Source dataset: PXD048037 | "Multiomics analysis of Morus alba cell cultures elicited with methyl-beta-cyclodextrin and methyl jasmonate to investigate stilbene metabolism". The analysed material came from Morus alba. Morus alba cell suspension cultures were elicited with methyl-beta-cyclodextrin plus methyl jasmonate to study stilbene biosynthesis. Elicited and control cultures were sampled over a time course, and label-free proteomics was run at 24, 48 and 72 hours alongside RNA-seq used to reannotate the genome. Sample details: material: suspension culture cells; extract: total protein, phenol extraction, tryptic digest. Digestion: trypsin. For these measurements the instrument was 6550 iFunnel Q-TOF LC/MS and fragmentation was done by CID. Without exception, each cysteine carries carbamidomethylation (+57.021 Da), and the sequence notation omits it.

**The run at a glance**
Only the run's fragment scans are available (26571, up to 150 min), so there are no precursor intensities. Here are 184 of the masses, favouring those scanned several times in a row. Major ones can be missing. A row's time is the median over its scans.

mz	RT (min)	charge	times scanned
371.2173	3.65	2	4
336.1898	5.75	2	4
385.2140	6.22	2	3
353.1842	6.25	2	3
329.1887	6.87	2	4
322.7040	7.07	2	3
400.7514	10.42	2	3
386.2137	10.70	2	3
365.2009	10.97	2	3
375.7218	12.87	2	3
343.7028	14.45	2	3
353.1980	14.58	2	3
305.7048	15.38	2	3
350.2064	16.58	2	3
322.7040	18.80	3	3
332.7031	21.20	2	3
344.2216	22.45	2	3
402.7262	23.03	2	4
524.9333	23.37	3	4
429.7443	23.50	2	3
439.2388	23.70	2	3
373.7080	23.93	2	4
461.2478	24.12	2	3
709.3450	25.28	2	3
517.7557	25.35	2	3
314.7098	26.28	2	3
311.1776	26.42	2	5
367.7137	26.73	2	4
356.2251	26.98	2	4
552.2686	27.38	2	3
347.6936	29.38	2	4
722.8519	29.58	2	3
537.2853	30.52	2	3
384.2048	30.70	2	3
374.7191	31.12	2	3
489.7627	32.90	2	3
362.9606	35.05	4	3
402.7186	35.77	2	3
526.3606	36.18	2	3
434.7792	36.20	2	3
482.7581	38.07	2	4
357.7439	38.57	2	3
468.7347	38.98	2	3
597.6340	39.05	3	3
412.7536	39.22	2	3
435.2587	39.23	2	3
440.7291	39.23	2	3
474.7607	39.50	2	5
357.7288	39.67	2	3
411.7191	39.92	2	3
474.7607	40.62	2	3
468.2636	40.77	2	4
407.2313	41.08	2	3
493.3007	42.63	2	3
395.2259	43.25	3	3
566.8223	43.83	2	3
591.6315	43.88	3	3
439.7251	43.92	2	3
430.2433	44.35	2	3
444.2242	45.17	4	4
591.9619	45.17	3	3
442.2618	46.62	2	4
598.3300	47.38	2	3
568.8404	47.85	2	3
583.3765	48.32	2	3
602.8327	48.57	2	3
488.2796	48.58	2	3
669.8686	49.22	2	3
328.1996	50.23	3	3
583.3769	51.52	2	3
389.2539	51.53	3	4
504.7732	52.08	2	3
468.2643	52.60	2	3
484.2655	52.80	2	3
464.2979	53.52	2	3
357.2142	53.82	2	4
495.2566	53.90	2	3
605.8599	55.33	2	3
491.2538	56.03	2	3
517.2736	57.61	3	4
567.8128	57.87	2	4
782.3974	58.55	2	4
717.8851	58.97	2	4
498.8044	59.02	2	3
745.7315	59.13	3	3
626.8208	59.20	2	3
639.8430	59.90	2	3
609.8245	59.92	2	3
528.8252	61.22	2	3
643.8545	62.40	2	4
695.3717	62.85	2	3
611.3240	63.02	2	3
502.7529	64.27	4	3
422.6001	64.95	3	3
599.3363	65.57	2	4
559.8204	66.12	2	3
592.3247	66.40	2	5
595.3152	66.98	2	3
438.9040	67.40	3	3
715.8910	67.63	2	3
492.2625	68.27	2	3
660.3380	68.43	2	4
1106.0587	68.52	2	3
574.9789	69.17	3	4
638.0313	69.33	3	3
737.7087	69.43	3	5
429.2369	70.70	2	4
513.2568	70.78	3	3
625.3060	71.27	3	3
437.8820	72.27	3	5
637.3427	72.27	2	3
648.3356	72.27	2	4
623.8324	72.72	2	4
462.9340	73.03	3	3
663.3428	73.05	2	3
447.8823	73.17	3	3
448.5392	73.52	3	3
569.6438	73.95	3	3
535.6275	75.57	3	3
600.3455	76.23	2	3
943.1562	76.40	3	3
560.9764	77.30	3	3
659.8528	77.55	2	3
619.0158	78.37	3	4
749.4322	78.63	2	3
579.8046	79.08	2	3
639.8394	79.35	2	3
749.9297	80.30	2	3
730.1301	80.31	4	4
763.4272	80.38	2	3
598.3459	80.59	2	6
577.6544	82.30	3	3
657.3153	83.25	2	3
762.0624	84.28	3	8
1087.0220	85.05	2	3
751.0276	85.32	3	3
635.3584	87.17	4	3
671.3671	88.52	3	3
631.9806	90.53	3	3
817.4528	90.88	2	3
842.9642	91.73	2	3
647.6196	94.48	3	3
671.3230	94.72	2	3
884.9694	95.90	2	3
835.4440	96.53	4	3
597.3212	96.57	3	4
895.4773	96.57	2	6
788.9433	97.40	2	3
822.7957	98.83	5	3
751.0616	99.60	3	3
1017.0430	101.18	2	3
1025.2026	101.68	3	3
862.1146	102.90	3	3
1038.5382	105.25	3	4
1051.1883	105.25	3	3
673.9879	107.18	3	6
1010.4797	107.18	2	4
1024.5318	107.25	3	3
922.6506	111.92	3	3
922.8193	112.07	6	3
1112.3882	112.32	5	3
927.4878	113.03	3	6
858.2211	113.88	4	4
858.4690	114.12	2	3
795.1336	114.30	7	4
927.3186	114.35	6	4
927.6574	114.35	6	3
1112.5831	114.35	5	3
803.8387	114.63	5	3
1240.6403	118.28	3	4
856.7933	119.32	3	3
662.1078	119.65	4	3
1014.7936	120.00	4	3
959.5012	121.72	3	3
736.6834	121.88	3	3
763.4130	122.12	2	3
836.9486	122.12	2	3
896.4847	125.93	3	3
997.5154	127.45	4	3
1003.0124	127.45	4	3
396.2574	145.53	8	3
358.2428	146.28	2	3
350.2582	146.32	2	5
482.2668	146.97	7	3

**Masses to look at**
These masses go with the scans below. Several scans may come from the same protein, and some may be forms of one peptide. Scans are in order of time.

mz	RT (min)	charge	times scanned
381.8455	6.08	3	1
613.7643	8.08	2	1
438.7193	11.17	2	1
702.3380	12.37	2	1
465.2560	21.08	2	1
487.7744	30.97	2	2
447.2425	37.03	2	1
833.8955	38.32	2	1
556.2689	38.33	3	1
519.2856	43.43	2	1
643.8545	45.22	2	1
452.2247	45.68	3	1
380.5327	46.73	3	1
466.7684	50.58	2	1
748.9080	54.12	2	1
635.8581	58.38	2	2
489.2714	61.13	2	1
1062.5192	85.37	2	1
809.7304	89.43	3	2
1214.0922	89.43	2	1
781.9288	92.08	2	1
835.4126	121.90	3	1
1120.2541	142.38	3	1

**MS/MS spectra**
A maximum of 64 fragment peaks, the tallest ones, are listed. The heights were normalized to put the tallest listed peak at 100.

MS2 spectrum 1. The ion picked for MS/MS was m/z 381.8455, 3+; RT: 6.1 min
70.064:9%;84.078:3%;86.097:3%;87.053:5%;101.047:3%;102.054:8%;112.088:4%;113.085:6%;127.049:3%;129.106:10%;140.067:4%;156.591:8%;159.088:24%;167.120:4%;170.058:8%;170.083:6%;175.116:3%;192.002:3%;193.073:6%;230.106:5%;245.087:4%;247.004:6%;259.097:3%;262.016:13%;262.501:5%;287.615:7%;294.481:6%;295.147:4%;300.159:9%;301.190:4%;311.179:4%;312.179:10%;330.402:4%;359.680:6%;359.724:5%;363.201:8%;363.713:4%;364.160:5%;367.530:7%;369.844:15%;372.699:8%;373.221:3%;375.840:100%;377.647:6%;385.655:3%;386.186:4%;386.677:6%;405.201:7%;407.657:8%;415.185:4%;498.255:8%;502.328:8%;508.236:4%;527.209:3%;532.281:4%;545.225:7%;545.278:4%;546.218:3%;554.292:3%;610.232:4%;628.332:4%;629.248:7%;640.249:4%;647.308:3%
Best candidate: EDKGDTWHR
How sure: good
From: SHSP domain-containing protein (L484_006034, W9QP55, Morus notabilis)
Annotated peaks: 375.84 parent-H2O+++, 312.18 y2, 300.16 y4++, 102.05 a1, 498.26 y3, 156.59 y2++, 629.25 b6-NH3, 545.23 b5, 112.09 imm(R-NH3), 295.15 y2-NH3, 386.19 y6++, 527.21 b5-H2O, 175.12 y1

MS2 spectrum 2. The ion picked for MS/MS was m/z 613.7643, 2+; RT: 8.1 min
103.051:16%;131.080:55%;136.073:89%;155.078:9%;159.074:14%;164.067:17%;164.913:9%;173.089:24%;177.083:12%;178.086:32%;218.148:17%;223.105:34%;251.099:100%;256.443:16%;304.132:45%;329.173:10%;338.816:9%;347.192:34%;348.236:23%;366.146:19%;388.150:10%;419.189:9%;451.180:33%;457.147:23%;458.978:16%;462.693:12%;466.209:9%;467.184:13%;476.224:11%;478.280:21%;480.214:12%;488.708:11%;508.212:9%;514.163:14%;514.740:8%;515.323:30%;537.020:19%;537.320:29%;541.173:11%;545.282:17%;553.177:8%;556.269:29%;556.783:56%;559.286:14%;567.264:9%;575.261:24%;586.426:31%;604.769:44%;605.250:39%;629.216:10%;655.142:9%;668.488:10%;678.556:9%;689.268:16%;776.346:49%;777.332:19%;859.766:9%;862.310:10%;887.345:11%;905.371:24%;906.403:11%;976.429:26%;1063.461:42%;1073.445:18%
Best candidate: YSAEGENEEAK
How sure: firm
From: Fructose-bisphosphate aldolase (L484_025843, W9R2N5, Morus notabilis)
Annotated peaks: 251.10 b2, 136.07 imm(Y), 776.35 y7, 304.13 b3-H2O, 1063.46 y10, 605.25 parent-NH3++, 347.19 y3, 223.11 a2, 451.18 b4, 976.43 y9, 905.37 y8, 218.15 y2, 488.71 y9++, 862.31 b8-H2O, 508.21 b5

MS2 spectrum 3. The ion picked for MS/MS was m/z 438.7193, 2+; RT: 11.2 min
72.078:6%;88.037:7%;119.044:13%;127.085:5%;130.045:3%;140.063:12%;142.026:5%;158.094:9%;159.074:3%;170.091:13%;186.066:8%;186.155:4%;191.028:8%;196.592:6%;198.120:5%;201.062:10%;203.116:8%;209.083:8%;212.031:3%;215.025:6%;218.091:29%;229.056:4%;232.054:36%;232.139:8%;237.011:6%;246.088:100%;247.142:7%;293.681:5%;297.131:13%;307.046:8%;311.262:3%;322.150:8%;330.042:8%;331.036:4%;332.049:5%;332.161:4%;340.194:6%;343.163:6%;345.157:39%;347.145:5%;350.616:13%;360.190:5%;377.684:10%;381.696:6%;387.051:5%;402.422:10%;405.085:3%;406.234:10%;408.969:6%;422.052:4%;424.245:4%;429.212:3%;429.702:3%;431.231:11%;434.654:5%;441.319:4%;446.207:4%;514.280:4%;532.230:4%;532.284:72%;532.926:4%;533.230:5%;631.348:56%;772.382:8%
Best candidate: NMVTAQGR
How sure: firm
From: Pectinesterase (L484_012896, W9S4J9, Morus notabilis)
Annotated peaks: 246.09 b2, 532.28 y5, 631.35 y6, 345.16 b3, 218.09 a2, 431.23 y4, 158.09 y1-NH3, 232.14 y2, 381.70 y7++, 72.08 imm(V), 360.19 y3, 446.21 b4, 514.28 y5-H2O, 332.16 int(MVT)

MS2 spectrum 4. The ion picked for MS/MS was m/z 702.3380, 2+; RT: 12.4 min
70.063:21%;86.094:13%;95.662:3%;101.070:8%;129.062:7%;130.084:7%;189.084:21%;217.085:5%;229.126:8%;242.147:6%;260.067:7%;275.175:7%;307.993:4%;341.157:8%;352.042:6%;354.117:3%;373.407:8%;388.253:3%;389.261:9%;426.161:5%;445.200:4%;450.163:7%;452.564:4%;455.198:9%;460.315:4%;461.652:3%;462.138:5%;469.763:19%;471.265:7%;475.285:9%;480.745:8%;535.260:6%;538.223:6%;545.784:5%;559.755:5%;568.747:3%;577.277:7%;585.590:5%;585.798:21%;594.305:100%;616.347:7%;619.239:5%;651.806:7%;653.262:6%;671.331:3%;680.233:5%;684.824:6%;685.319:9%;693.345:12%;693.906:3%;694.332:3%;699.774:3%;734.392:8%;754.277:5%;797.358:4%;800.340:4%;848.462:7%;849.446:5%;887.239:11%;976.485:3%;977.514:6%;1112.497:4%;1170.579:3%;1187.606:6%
Best candidate: TDPNQNTGTSIQK
How sure: firm
From: Pectinesterase (L484_012896, W9S4J9, Morus notabilis)
Annotated peaks: 594.31 y11++, 585.80 y11-NH3++, 189.08 a2, 70.06 imm(P), 86.09 imm(L/I), 693.35 parent-H2O++, 475.29 y4, 101.07 imm(Q), 734.39 y7, 848.46 y8, 275.18 y2, 651.81 y12++, 130.08 y1-NH3, 1187.61 y11, 653.26 b6-NH3, 538.22 b5-H2O, 217.09 b2, 545.78 y10++, 1112.50 b11-NH3, 1170.58 y11-NH3, 388.25 y3

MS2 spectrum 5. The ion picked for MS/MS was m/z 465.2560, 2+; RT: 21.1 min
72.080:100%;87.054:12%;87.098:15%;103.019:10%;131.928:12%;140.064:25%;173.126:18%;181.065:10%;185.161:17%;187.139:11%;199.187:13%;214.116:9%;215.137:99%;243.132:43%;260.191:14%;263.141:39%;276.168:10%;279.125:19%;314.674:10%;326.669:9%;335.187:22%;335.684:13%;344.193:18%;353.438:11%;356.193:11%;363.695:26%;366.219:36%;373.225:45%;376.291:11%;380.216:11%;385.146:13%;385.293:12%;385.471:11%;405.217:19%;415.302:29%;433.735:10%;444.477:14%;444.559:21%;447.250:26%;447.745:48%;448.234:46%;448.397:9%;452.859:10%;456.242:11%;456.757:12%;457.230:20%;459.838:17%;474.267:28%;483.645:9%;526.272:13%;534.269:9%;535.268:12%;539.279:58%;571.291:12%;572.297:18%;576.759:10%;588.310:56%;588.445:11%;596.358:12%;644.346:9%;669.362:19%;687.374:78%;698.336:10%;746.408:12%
Best candidate: EIVNTPTR
How sure: firm
From: Phospholipase-like protein (L484_008367, W9SLU2, Morus notabilis)
Annotated peaks: 72.08 imm(V), 215.14 a2, 687.37 y6, 539.28 b5-H2O, 588.31 y5, 373.23 y3, 243.13 b2, 474.27 y4, 335.19 y6-H2O++, 669.36 y6-H2O, 344.19 y6++, 335.68 y6-NH3++, 87.05 imm(N), 571.29 y5-NH3, 456.24 b4, 356.19 y3-NH3, 276.17 y2, 214.12 int(VN)

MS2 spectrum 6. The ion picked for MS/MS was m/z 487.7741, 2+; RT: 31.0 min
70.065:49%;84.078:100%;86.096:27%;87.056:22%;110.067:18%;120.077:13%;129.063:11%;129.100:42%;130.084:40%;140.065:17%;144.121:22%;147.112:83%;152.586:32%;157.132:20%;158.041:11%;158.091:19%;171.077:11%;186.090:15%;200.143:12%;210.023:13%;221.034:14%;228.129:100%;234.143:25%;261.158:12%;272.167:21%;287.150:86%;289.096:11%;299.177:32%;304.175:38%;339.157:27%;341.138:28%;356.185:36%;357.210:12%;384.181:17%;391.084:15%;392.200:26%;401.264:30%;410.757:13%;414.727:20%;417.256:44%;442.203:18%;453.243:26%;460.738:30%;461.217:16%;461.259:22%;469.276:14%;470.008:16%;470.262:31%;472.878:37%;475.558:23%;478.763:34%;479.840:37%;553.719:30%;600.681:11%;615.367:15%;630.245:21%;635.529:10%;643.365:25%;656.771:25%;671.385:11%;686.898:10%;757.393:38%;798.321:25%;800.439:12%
Best candidate: FRLPENAK
How sure: good
From: SHSP domain-containing protein (L484_006034, W9QP55, Morus notabilis)
Annotated peaks: 287.15 b2-NH3, 147.11 y1, 70.07 imm(P), 417.26 b3, 757.39 b6, 304.18 b2, 478.76 parent-H2O++, 86.10 imm(L/I), 643.37 b5, 87.06 imm(N), 414.73 b7++, 671.39 y6

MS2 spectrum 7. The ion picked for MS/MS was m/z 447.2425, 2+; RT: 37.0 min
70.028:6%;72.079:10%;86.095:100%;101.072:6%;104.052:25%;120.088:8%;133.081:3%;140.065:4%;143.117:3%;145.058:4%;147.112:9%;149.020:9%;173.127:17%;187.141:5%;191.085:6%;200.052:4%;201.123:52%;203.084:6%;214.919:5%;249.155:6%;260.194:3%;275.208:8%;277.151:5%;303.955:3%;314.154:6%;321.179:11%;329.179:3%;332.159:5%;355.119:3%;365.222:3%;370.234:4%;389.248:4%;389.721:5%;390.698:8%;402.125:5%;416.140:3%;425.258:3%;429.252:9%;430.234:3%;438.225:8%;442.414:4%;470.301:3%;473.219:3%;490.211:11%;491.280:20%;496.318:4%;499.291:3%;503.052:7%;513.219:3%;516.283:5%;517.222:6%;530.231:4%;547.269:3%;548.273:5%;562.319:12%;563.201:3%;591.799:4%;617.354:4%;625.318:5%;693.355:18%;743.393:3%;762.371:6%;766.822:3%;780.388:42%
Best candidate: ISMAGLSSK
How sure: firm
From: Aspartate aminotransferase (L484_007268, W9S171, Morus notabilis)
Annotated peaks: 86.10 imm(L/I), 201.12 b2, 780.39 y8, 104.05 imm(M), 491.28 y5, 693.36 y7, 173.13 a2, 562.32 y6, 321.18 y3, 147.11 y1, 390.70 y8++, 203.08 int(MA), 314.15 b3-H2O, 762.37 y8-H2O, 332.16 b3, 329.18 int(AGLS)

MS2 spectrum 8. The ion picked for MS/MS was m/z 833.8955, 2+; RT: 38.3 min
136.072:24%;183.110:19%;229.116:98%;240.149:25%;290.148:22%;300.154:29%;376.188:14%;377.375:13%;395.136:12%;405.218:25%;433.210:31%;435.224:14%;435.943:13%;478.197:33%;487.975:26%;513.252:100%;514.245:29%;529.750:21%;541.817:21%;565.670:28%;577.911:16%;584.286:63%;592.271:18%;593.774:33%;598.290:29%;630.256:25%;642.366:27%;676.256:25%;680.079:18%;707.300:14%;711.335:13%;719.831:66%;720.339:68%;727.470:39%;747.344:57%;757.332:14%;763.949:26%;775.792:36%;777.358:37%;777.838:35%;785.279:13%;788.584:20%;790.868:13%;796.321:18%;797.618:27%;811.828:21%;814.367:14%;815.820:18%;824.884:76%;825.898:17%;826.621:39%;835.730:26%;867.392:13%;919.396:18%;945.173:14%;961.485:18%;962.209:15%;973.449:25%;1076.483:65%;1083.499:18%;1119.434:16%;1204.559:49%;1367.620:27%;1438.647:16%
Best candidate: IDAYQDTLYAHSNR
How sure: firm
From: Pectinesterase (L484_012896, W9S4J9, Morus notabilis)
Annotated peaks: 513.25 y4, 229.12 b2, 824.88 parent-H2O++, 720.34 y12++ 13C, 719.83 y12++, 1076.48 y9, 584.29 y5, 747.34 y6, 1204.56 y10, 777.36 y13++, 593.77 y10-H2O++, 300.15 b3, 1367.62 y11, 136.07 imm(Y), 529.75 y9-H2O++, 961.49 y8, 1083.50 b9, 1438.65 y12, 376.19 y3, 711.34 y12-NH3++

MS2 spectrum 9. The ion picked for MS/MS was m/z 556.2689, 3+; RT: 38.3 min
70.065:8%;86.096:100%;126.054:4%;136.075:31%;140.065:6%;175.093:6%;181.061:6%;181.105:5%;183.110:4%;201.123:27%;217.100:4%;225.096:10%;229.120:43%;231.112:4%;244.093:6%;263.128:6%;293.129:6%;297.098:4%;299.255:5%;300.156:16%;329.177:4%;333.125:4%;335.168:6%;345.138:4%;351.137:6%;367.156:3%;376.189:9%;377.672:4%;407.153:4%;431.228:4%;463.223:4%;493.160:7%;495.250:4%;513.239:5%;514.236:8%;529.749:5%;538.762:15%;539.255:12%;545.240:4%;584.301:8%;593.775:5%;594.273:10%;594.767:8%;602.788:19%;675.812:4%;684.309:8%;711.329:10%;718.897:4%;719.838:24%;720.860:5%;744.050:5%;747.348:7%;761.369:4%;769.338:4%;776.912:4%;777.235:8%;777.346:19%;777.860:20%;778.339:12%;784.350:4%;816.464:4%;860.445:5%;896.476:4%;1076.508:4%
Same neutral mass as scan 8, in a different charge state and at about the same time. The peaks in common include that scan's b2, b3, y3, y5, y6, y12++ and y13++.
Best candidate: IDAYQDTLYAHSNR
How sure: firm
From: Pectinesterase (L484_012896, W9S4J9, Morus notabilis)
Annotated peaks: 86.10 imm(L/I), 229.12 b2, 136.08 imm(Y), 201.12 a2, 719.84 y12++, 777.35 y13++, 602.79 y10++, 300.16 b3, 538.76 y9++, 594.27 y10-NH3++, 225.10 int(HS), 711.33 y12-NH3++, 376.19 y3, 684.31 y11++, 584.30 y5, 747.35 y6, 244.09 int(QD), 529.75 y9-H2O++, 593.78 y10-H2O++, 860.45 y7, 407.15 int(YQD), 463.22 b4, 495.25 y4-H2O, 1076.51 y9, 345.14 int(QDT), 675.81 y11-NH3++

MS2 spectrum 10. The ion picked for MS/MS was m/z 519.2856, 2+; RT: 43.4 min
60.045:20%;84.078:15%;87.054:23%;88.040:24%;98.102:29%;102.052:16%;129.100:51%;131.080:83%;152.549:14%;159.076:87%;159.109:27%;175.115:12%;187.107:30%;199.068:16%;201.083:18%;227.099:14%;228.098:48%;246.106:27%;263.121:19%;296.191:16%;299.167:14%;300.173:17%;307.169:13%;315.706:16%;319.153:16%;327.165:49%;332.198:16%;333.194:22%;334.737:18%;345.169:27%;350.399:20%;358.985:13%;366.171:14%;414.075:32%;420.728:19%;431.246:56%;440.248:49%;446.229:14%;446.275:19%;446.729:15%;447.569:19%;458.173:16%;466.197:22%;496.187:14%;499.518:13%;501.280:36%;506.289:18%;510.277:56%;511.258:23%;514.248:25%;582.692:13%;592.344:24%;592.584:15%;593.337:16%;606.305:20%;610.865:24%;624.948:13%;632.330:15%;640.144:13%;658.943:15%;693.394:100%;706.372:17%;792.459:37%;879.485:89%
Best candidate: SASVTFLGQK
How sure: firm
From: Beta-galactosidase (L484_008787, W9SXA5, Morus notabilis)
Annotated peaks: 693.39 y6, 879.49 y8, 159.08 b2, 131.08 a2, 431.25 y8-H2O++, 510.28 parent-H2O++, 440.25 y8++, 327.17 b4-H2O, 228.10 b3-H2O, 792.46 y7, 187.11 int(SV), 246.11 b3, 592.34 y5, 60.05 a1, 706.37 b7, 332.20 y3, 446.23 b5

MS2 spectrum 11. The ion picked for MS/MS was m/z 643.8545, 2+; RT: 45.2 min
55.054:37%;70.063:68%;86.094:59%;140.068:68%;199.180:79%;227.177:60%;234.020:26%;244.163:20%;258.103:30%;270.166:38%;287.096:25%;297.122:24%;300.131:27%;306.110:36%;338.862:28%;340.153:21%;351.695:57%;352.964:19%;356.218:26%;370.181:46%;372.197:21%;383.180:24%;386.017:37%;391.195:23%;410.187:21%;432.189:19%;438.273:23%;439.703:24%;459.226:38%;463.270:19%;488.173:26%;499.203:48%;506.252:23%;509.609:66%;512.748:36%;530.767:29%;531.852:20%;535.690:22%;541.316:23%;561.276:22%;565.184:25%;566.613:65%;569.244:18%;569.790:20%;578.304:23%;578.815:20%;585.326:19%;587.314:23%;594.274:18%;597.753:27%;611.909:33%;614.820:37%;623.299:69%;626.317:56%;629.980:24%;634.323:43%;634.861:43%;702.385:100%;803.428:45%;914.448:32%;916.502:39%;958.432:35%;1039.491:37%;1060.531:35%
Best candidate: ILEQTPLTM(ox)PK
How sure: firm
From: SHSP domain-containing protein (L484_016474, W9QR81, Morus notabilis)
Annotated peaks: 702.39 y6, 199.18 a2, 70.06 imm(P), 227.18 b2, 86.09 imm(L/I), 351.70 y6++, 803.43 y7, 634.86 parent-H2O++, 459.23 int(PLTM(ox)), 1060.53 y9, 914.45 y8-NH3, 530.77 y9++, 356.22 b3, 391.20 y3, 578.30 y10-H2O++, 587.31 y10++, 244.16 y2, 585.33 b5

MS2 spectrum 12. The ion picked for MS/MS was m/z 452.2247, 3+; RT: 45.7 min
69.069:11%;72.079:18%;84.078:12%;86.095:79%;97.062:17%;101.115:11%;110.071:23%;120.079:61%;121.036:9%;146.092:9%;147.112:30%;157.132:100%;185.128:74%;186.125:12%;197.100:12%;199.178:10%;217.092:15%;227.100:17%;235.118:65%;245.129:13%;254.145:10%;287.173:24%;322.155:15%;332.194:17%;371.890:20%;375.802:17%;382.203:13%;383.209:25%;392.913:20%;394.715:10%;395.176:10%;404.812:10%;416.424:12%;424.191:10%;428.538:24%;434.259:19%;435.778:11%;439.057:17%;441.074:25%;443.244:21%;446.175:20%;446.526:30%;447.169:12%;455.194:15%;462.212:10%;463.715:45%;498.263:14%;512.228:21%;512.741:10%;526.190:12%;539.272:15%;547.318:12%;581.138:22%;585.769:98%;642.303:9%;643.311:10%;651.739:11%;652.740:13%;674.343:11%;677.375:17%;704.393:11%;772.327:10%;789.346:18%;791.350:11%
Best candidate: ALFPHPEEMQR
How sure: firm
From: Glucosidase II subunit alpha (L484_014726, W9R074, Morus notabilis)
Annotated peaks: 157.13 a2, 585.77 y9++, 86.10 imm(L/I), 185.13 b2, 235.12 int(PH), 120.08 imm(F), 463.72 y7++, 428.54 y10+++, 110.07 imm(H), 512.23 y8++, 789.35 y6, 332.19 b3, 227.10 int(PE), 455.19 y7-NH3++, 395.18 y6++, 772.33 y6-NH3, 642.30 y10++

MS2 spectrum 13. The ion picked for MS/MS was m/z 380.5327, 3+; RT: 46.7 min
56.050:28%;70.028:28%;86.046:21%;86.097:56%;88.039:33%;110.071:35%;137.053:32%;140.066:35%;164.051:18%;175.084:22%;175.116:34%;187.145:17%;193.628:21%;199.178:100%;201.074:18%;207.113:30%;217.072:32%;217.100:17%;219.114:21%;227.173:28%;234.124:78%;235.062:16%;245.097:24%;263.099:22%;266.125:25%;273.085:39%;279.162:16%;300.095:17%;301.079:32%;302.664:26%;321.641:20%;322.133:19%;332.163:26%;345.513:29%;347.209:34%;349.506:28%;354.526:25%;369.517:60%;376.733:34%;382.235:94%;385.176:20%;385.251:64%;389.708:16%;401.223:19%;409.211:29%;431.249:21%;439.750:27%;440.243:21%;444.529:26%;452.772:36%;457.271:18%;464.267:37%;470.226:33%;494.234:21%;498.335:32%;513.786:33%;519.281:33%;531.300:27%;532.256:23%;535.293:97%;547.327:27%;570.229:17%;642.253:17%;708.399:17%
Best candidate: NFDAGHIPLR
How sure: good
From: Methionine aminopeptidase 2 (L484_018122, W9QVB3, Morus notabilis)
Annotated peaks: 382.24 y7++, 234.12 a2, 385.25 y3, 86.10 imm(L/I), 110.07 imm(H), 175.12 y1, 88.04 imm(D), 498.34 y4, 439.75 y8++, 245.10 b2-NH3, 321.64 b6++, 642.25 b6

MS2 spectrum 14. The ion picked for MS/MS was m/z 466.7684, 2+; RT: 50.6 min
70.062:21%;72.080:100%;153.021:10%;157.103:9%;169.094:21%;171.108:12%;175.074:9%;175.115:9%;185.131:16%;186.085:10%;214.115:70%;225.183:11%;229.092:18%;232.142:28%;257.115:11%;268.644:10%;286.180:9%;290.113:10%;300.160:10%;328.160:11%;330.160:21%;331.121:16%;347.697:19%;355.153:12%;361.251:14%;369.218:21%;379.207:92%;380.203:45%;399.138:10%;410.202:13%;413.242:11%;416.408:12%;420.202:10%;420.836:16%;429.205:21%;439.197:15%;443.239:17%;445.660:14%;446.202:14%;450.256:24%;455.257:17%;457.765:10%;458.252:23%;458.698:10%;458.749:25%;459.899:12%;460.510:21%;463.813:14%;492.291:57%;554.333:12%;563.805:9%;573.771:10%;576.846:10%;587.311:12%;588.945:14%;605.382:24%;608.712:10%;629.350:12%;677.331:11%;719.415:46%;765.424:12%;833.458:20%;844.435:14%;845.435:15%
Best candidate: VNNLIFGR
How sure: firm
From: Oxysterol-binding protein-related protein (ORP, A0A075M309, Morus alba)
Annotated peaks: 72.08 imm(V), 379.21 y3, 214.12 b2, 492.29 y4, 719.42 y6, 232.14 y2, 458.75 parent-NH3++ 13C, 605.38 y5, 458.25 parent-NH3++, 833.46 y7, 455.26 int(NNLI), 554.33 b5, 328.16 b3, 457.77 parent-H2O++

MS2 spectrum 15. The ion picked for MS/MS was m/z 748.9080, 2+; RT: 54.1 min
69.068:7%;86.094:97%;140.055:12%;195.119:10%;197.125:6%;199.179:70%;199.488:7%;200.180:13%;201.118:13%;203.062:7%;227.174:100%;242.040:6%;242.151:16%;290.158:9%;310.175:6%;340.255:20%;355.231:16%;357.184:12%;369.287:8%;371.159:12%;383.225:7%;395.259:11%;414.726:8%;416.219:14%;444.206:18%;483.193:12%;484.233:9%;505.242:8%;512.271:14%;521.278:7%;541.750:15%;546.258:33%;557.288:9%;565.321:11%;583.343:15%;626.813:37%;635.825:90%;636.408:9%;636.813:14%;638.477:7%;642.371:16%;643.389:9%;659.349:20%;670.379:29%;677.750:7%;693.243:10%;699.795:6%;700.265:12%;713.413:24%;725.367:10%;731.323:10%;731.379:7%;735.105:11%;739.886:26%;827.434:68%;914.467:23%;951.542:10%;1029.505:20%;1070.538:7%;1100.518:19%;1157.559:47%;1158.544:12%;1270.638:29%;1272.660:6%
Best candidate: LILGADSPAIQENR
How sure: firm
From: Aspartate aminotransferase (L484_007268, W9S171, Morus notabilis)
Annotated peaks: 227.17 b2, 86.09 imm(L/I), 635.83 y12++, 199.18 a2, 827.43 y7, 1157.56 y11, 626.81 y12-H2O++, 546.26 y4, 670.38 b7, 1270.64 y12, 914.47 y8, 340.26 b3, 1029.51 y9, 659.35 y5, 1100.52 y10, 242.15 int(IQ), 355.23 int(ILGA), 583.34 b6, 200.18 a2 13C, 951.54 b10

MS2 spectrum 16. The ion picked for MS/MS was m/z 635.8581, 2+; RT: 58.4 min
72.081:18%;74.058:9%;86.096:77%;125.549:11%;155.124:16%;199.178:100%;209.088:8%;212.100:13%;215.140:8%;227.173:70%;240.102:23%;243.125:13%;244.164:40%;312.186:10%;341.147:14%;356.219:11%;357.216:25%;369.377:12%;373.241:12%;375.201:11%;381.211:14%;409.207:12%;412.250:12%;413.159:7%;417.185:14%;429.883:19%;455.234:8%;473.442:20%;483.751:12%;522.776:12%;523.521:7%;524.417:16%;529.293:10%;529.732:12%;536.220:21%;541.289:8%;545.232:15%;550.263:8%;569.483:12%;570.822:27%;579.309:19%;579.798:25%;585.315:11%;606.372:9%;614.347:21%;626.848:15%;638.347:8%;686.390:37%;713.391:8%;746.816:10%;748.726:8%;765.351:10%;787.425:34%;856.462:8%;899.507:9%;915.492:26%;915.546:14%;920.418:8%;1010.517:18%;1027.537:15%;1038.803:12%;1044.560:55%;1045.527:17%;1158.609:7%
Relative to scan 11, this peptide measures about 15.99 Da lighter. Recurring here: that scan's b2, b3, b5 and y2. Moved by the same mass, divided by the ion's charge: that scan's y3 to 375.20, y6 to 686.39, y7 to 787.43, y9 to 1044.56, y9++ to 522.78.
Best candidate: ILEQTPLTMPK
How sure: firm
From: SHSP domain-containing protein (L484_016474, W9QR81, Morus notabilis)
Annotated peaks: 199.18 a2, 86.10 imm(L/I), 227.17 b2, 1044.56 y9, 244.16 y2, 686.39 y6, 787.43 y7, 915.49 y8, 579.31 y10++, 1010.52 b9-NH3, 626.85 parent-H2O++, 1027.54 b9, 522.78 y9++, 356.22 b3, 375.20 y3, 585.32 b5, 74.06 imm(T)

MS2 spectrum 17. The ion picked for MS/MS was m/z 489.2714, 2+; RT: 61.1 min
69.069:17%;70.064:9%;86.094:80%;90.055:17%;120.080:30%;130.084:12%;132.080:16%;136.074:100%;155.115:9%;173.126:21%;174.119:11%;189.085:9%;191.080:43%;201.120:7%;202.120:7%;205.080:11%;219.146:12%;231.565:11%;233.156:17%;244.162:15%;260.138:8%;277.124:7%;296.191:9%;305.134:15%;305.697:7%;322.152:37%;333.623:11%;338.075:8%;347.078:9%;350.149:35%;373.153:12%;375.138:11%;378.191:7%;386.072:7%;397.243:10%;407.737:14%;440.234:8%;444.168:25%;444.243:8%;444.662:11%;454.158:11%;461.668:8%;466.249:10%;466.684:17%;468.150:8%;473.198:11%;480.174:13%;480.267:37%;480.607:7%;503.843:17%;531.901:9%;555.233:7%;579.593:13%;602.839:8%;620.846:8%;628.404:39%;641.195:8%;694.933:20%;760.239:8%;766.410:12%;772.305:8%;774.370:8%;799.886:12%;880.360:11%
Best candidate: YWTLVAPK
How sure: fair
From: Beta-galactosidase (L484_008787, W9SXA5, Morus notabilis), if the peptide is right
Annotated peaks: 136.07 imm(Y), 86.09 imm(L/I), 628.40 y6, 480.27 parent-H2O++, 322.15 a2, 350.15 b2, 244.16 y2, 407.74 y7++, 130.08 y1-NH3, 397.24 y4-NH3, 70.06 imm(P), 305.70 y6-H2O++

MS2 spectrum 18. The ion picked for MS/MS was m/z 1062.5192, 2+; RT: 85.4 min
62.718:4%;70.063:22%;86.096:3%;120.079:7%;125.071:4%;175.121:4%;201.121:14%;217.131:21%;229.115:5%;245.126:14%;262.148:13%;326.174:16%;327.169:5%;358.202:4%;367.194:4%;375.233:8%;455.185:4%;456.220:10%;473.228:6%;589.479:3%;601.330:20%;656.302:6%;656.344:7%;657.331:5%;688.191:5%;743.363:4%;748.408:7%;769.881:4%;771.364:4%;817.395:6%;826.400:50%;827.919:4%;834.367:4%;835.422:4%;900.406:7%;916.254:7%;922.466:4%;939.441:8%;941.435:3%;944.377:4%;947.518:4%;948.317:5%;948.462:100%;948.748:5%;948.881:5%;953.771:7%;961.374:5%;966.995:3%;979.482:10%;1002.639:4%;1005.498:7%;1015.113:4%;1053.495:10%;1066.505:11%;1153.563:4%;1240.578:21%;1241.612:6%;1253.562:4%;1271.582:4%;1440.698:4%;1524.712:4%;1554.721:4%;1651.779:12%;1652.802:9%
Best candidate: DIPFPNSLSSSGSSFPELSR
How sure: firm
From: SHSP domain-containing protein (L484_006034, W9QP55, Morus notabilis)
Annotated peaks: 948.46 y18++, 826.40 y16++, 70.06 imm(P), 1240.58 y12, 601.33 y5, 326.17 b3, 245.13 y2-NH3, 201.12 a2, 262.15 y2, 1651.78 y16, 1066.51 y10, 979.48 y9, 1053.50 parent-H2O++, 456.22 int(PFPN), 939.44 y18-H2O++, 375.23 y3, 748.41 y6, 120.08 imm(F), 817.40 y16-H2O++, 229.12 b2, 1153.56 y11, 1440.70 y14, 1554.72 y15, 358.20 y3-NH3, 922.47 y8, 175.12 y1, 1271.58 b13-H2O, 835.42 y7, 771.36 b7, 86.10 imm(L/I)

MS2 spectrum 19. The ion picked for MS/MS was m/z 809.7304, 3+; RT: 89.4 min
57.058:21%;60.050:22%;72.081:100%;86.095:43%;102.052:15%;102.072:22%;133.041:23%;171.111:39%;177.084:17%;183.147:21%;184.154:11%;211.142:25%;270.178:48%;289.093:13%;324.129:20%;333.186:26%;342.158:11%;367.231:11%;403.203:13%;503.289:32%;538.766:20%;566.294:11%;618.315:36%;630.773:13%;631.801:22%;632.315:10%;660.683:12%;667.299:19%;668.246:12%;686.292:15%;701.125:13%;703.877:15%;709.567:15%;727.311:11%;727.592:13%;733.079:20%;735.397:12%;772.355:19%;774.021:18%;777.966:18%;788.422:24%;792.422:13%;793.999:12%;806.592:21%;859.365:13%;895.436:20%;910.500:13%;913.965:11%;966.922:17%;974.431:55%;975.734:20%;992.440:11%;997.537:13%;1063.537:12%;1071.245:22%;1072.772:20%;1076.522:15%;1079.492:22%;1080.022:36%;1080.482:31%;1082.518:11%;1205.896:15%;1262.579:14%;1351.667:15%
Best candidate: GLVPLPGSNNESWCQGLDGLASR
How sure: good
From: Fructose-bisphosphate aldolase (L484_025843, W9R2N5, Morus notabilis)
Annotated peaks: 72.08 imm(V), 974.43 y18++, 270.18 b3, 86.10 imm(L/I), 171.11 b2, 618.32 y6, 503.29 y5, 333.19 y3, 788.42 y8, 133.04 imm(C(cam)), 1079.49 y20++, 631.80 y11++, 538.77 y10++, 1076.52 y10, 1351.67 b13, 1262.58 y11, 367.23 b4

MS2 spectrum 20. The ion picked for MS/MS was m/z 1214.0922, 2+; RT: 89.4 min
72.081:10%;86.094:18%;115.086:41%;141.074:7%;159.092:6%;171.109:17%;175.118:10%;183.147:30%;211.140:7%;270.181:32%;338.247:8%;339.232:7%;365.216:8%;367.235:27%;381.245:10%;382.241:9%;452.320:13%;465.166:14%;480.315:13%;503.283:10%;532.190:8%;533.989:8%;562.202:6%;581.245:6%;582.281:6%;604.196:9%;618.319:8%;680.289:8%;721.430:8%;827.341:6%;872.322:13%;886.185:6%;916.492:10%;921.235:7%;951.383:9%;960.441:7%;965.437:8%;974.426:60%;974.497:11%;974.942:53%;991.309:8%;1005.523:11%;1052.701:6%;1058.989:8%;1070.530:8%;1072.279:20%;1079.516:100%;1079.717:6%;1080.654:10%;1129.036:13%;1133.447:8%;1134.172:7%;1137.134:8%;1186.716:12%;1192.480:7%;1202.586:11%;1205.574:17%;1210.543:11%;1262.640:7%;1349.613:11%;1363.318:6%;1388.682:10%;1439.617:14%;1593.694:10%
The same neutral mass as scan 19, at another charge and at about the same time. Shared peaks include scan 19's b3, b4, y6, y18++ and y20++.
Best candidate: GLVPLPGSNNESWCQGLDGLASR
How sure: good
From: Fructose-bisphosphate aldolase (L484_025843, W9R2N5, Morus notabilis)
Annotated peaks: 1079.52 y20++, 974.43 y18++, 270.18 b3, 367.24 b4, 86.09 imm(L/I), 1205.57 parent-NH3++, 1129.04 y21++, 480.32 b5, 452.32 a5, 1349.61 y12, 175.12 y1, 916.49 y9, 72.08 imm(V), 721.43 b8, 365.22 int(PLPG), 965.44 y18-H2O++, 618.32 y6, 159.09 imm(W)

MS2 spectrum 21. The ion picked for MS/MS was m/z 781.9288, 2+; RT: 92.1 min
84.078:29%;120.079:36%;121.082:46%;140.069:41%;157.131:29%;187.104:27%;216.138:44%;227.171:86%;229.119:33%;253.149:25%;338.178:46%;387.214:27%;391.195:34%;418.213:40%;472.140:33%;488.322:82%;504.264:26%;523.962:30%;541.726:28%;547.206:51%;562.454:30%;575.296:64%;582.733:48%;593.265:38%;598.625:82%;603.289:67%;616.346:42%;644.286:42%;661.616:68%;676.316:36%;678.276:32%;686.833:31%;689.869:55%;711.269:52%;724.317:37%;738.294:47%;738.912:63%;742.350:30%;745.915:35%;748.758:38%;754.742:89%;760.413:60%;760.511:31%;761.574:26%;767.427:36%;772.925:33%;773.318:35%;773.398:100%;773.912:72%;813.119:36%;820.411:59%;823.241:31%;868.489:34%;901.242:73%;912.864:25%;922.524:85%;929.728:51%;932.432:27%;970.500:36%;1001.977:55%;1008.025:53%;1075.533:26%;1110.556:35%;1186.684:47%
Best candidate: unassigned

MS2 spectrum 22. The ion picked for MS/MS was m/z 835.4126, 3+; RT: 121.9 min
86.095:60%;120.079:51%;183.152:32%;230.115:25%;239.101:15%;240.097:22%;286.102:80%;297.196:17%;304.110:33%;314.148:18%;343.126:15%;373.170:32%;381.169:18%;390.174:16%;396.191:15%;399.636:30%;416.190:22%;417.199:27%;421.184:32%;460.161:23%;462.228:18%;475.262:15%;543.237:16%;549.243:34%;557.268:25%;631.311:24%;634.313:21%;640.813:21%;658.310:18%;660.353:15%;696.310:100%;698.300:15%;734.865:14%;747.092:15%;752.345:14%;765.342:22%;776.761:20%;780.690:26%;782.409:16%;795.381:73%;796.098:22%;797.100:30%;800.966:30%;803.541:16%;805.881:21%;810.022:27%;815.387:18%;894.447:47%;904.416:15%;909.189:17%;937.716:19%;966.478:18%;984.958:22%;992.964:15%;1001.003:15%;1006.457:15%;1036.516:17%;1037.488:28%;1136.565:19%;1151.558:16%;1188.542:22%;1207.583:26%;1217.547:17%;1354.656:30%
Best candidate: unidentified

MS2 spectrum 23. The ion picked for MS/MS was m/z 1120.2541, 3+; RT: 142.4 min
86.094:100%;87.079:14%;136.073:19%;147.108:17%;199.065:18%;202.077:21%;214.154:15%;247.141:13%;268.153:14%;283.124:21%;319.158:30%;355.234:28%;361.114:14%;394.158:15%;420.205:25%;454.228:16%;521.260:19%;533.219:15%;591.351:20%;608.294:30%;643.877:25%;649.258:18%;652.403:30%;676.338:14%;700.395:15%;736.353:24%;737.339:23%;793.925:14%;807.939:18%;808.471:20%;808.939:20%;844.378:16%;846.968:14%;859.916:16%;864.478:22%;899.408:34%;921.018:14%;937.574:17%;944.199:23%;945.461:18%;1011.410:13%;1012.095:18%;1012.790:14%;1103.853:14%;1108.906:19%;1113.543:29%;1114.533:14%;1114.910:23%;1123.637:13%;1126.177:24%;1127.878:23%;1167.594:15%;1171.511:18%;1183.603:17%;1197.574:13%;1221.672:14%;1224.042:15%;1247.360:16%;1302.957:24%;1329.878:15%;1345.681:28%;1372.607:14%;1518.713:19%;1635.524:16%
Best candidate: QLLLTTPGLGEYISGAILFEETLYQSTTDGK
How sure: good
From: Fructose-bisphosphate aldolase (L484_025843, W9R2N5, Morus notabilis)
Annotated peaks: 86.09 imm(L/I), 899.41 y8, 319.16 y3, 652.40 b6-H2O, 608.29 y6, 1113.54 y10, 355.23 b3, 420.21 y4, 736.35 y7, 1518.71 y13, 521.26 y5, 136.07 imm(Y), 937.57 b9, 454.23 int(PGLGE), 214.15 a2, 1123.64 b11

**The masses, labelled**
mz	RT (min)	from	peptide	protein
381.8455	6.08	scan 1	EDKGDTWHR	SHSP domain-containing protein (W9QP55)
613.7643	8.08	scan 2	YSAEGENEEAK	Fructose-bisphosphate aldolase (W9R2N5)
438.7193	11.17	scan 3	NMVTAQGR	Pectinesterase (W9S4J9)
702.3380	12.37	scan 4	TDPNQNTGTSIQK	Pectinesterase (W9S4J9)
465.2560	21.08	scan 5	EIVNTPTR	Phospholipase-like protein (W9SLU2)
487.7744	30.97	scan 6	FRLPENAK	SHSP domain-containing protein (W9QP55)
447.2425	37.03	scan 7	ISMAGLSSK	Aspartate aminotransferase (W9S171)
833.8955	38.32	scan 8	IDAYQDTLYAHSNR	Pectinesterase (W9S4J9)
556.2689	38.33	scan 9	IDAYQDTLYAHSNR	Pectinesterase (W9S4J9)
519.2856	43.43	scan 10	SASVTFLGQK	Beta-galactosidase (W9SXA5)
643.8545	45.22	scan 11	ILEQTPLTM(ox)PK	SHSP domain-containing protein (W9QR81)
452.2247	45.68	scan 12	ALFPHPEEMQR	Glucosidase II subunit alpha (W9R074)
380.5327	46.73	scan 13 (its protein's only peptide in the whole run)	NFDAGHIPLR	Methionine aminopeptidase 2 (W9QVB3) (rests on one peptide)
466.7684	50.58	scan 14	VNNLIFGR	ORP
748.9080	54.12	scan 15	LILGADSPAIQENR	Aspartate aminotransferase (W9S171)
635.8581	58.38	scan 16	ILEQTPLTMPK	SHSP domain-containing protein (W9QR81)
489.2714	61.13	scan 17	YWTLVAPK (uncertain)	Beta-galactosidase (W9SXA5), if the peptide is right
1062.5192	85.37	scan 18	DIPFPNSLSSSGSSFPELSR	SHSP domain-containing protein (W9QP55)
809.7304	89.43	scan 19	GLVPLPGSNNESWCQGLDGLASR	Fructose-bisphosphate aldolase (W9R2N5)
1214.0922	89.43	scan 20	GLVPLPGSNNESWCQGLDGLASR	Fructose-bisphosphate aldolase (W9R2N5)
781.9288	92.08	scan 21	not assigned	-
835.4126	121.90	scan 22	not assigned	-
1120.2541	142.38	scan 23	QLLLTTPGLGEYISGAILFEETLYQSTTDGK	Fructose-bisphosphate aldolase (W9R2N5)

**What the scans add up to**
- Scans 1, 6 and 18: 3 peptides of SHSP domain-containing protein (L484_006034, W9QP55, Morus notabilis). These scans cover residues 29-48, 102-110 and 122-129 of its 164 residues.
- Scans 2, 19, 20 and 23: 3 peptides of Fructose-bisphosphate aldolase (L484_025843, W9R2N5, Morus notabilis). These scans cover residues 92-122, 142-164 and 370-380 of its 390 residues.
- Scans 3, 4, 8 and 9: 3 peptides of Pectinesterase (L484_012896, W9S4J9, Morus notabilis). These scans cover residues 364-377 and 416-436 of its 552 residues.
- Scans 7 and 15: 2 peptides of Aspartate aminotransferase (L484_007268, W9S171, Morus notabilis). These scans cover residues 143-156 and 438-446 of its 463 residues.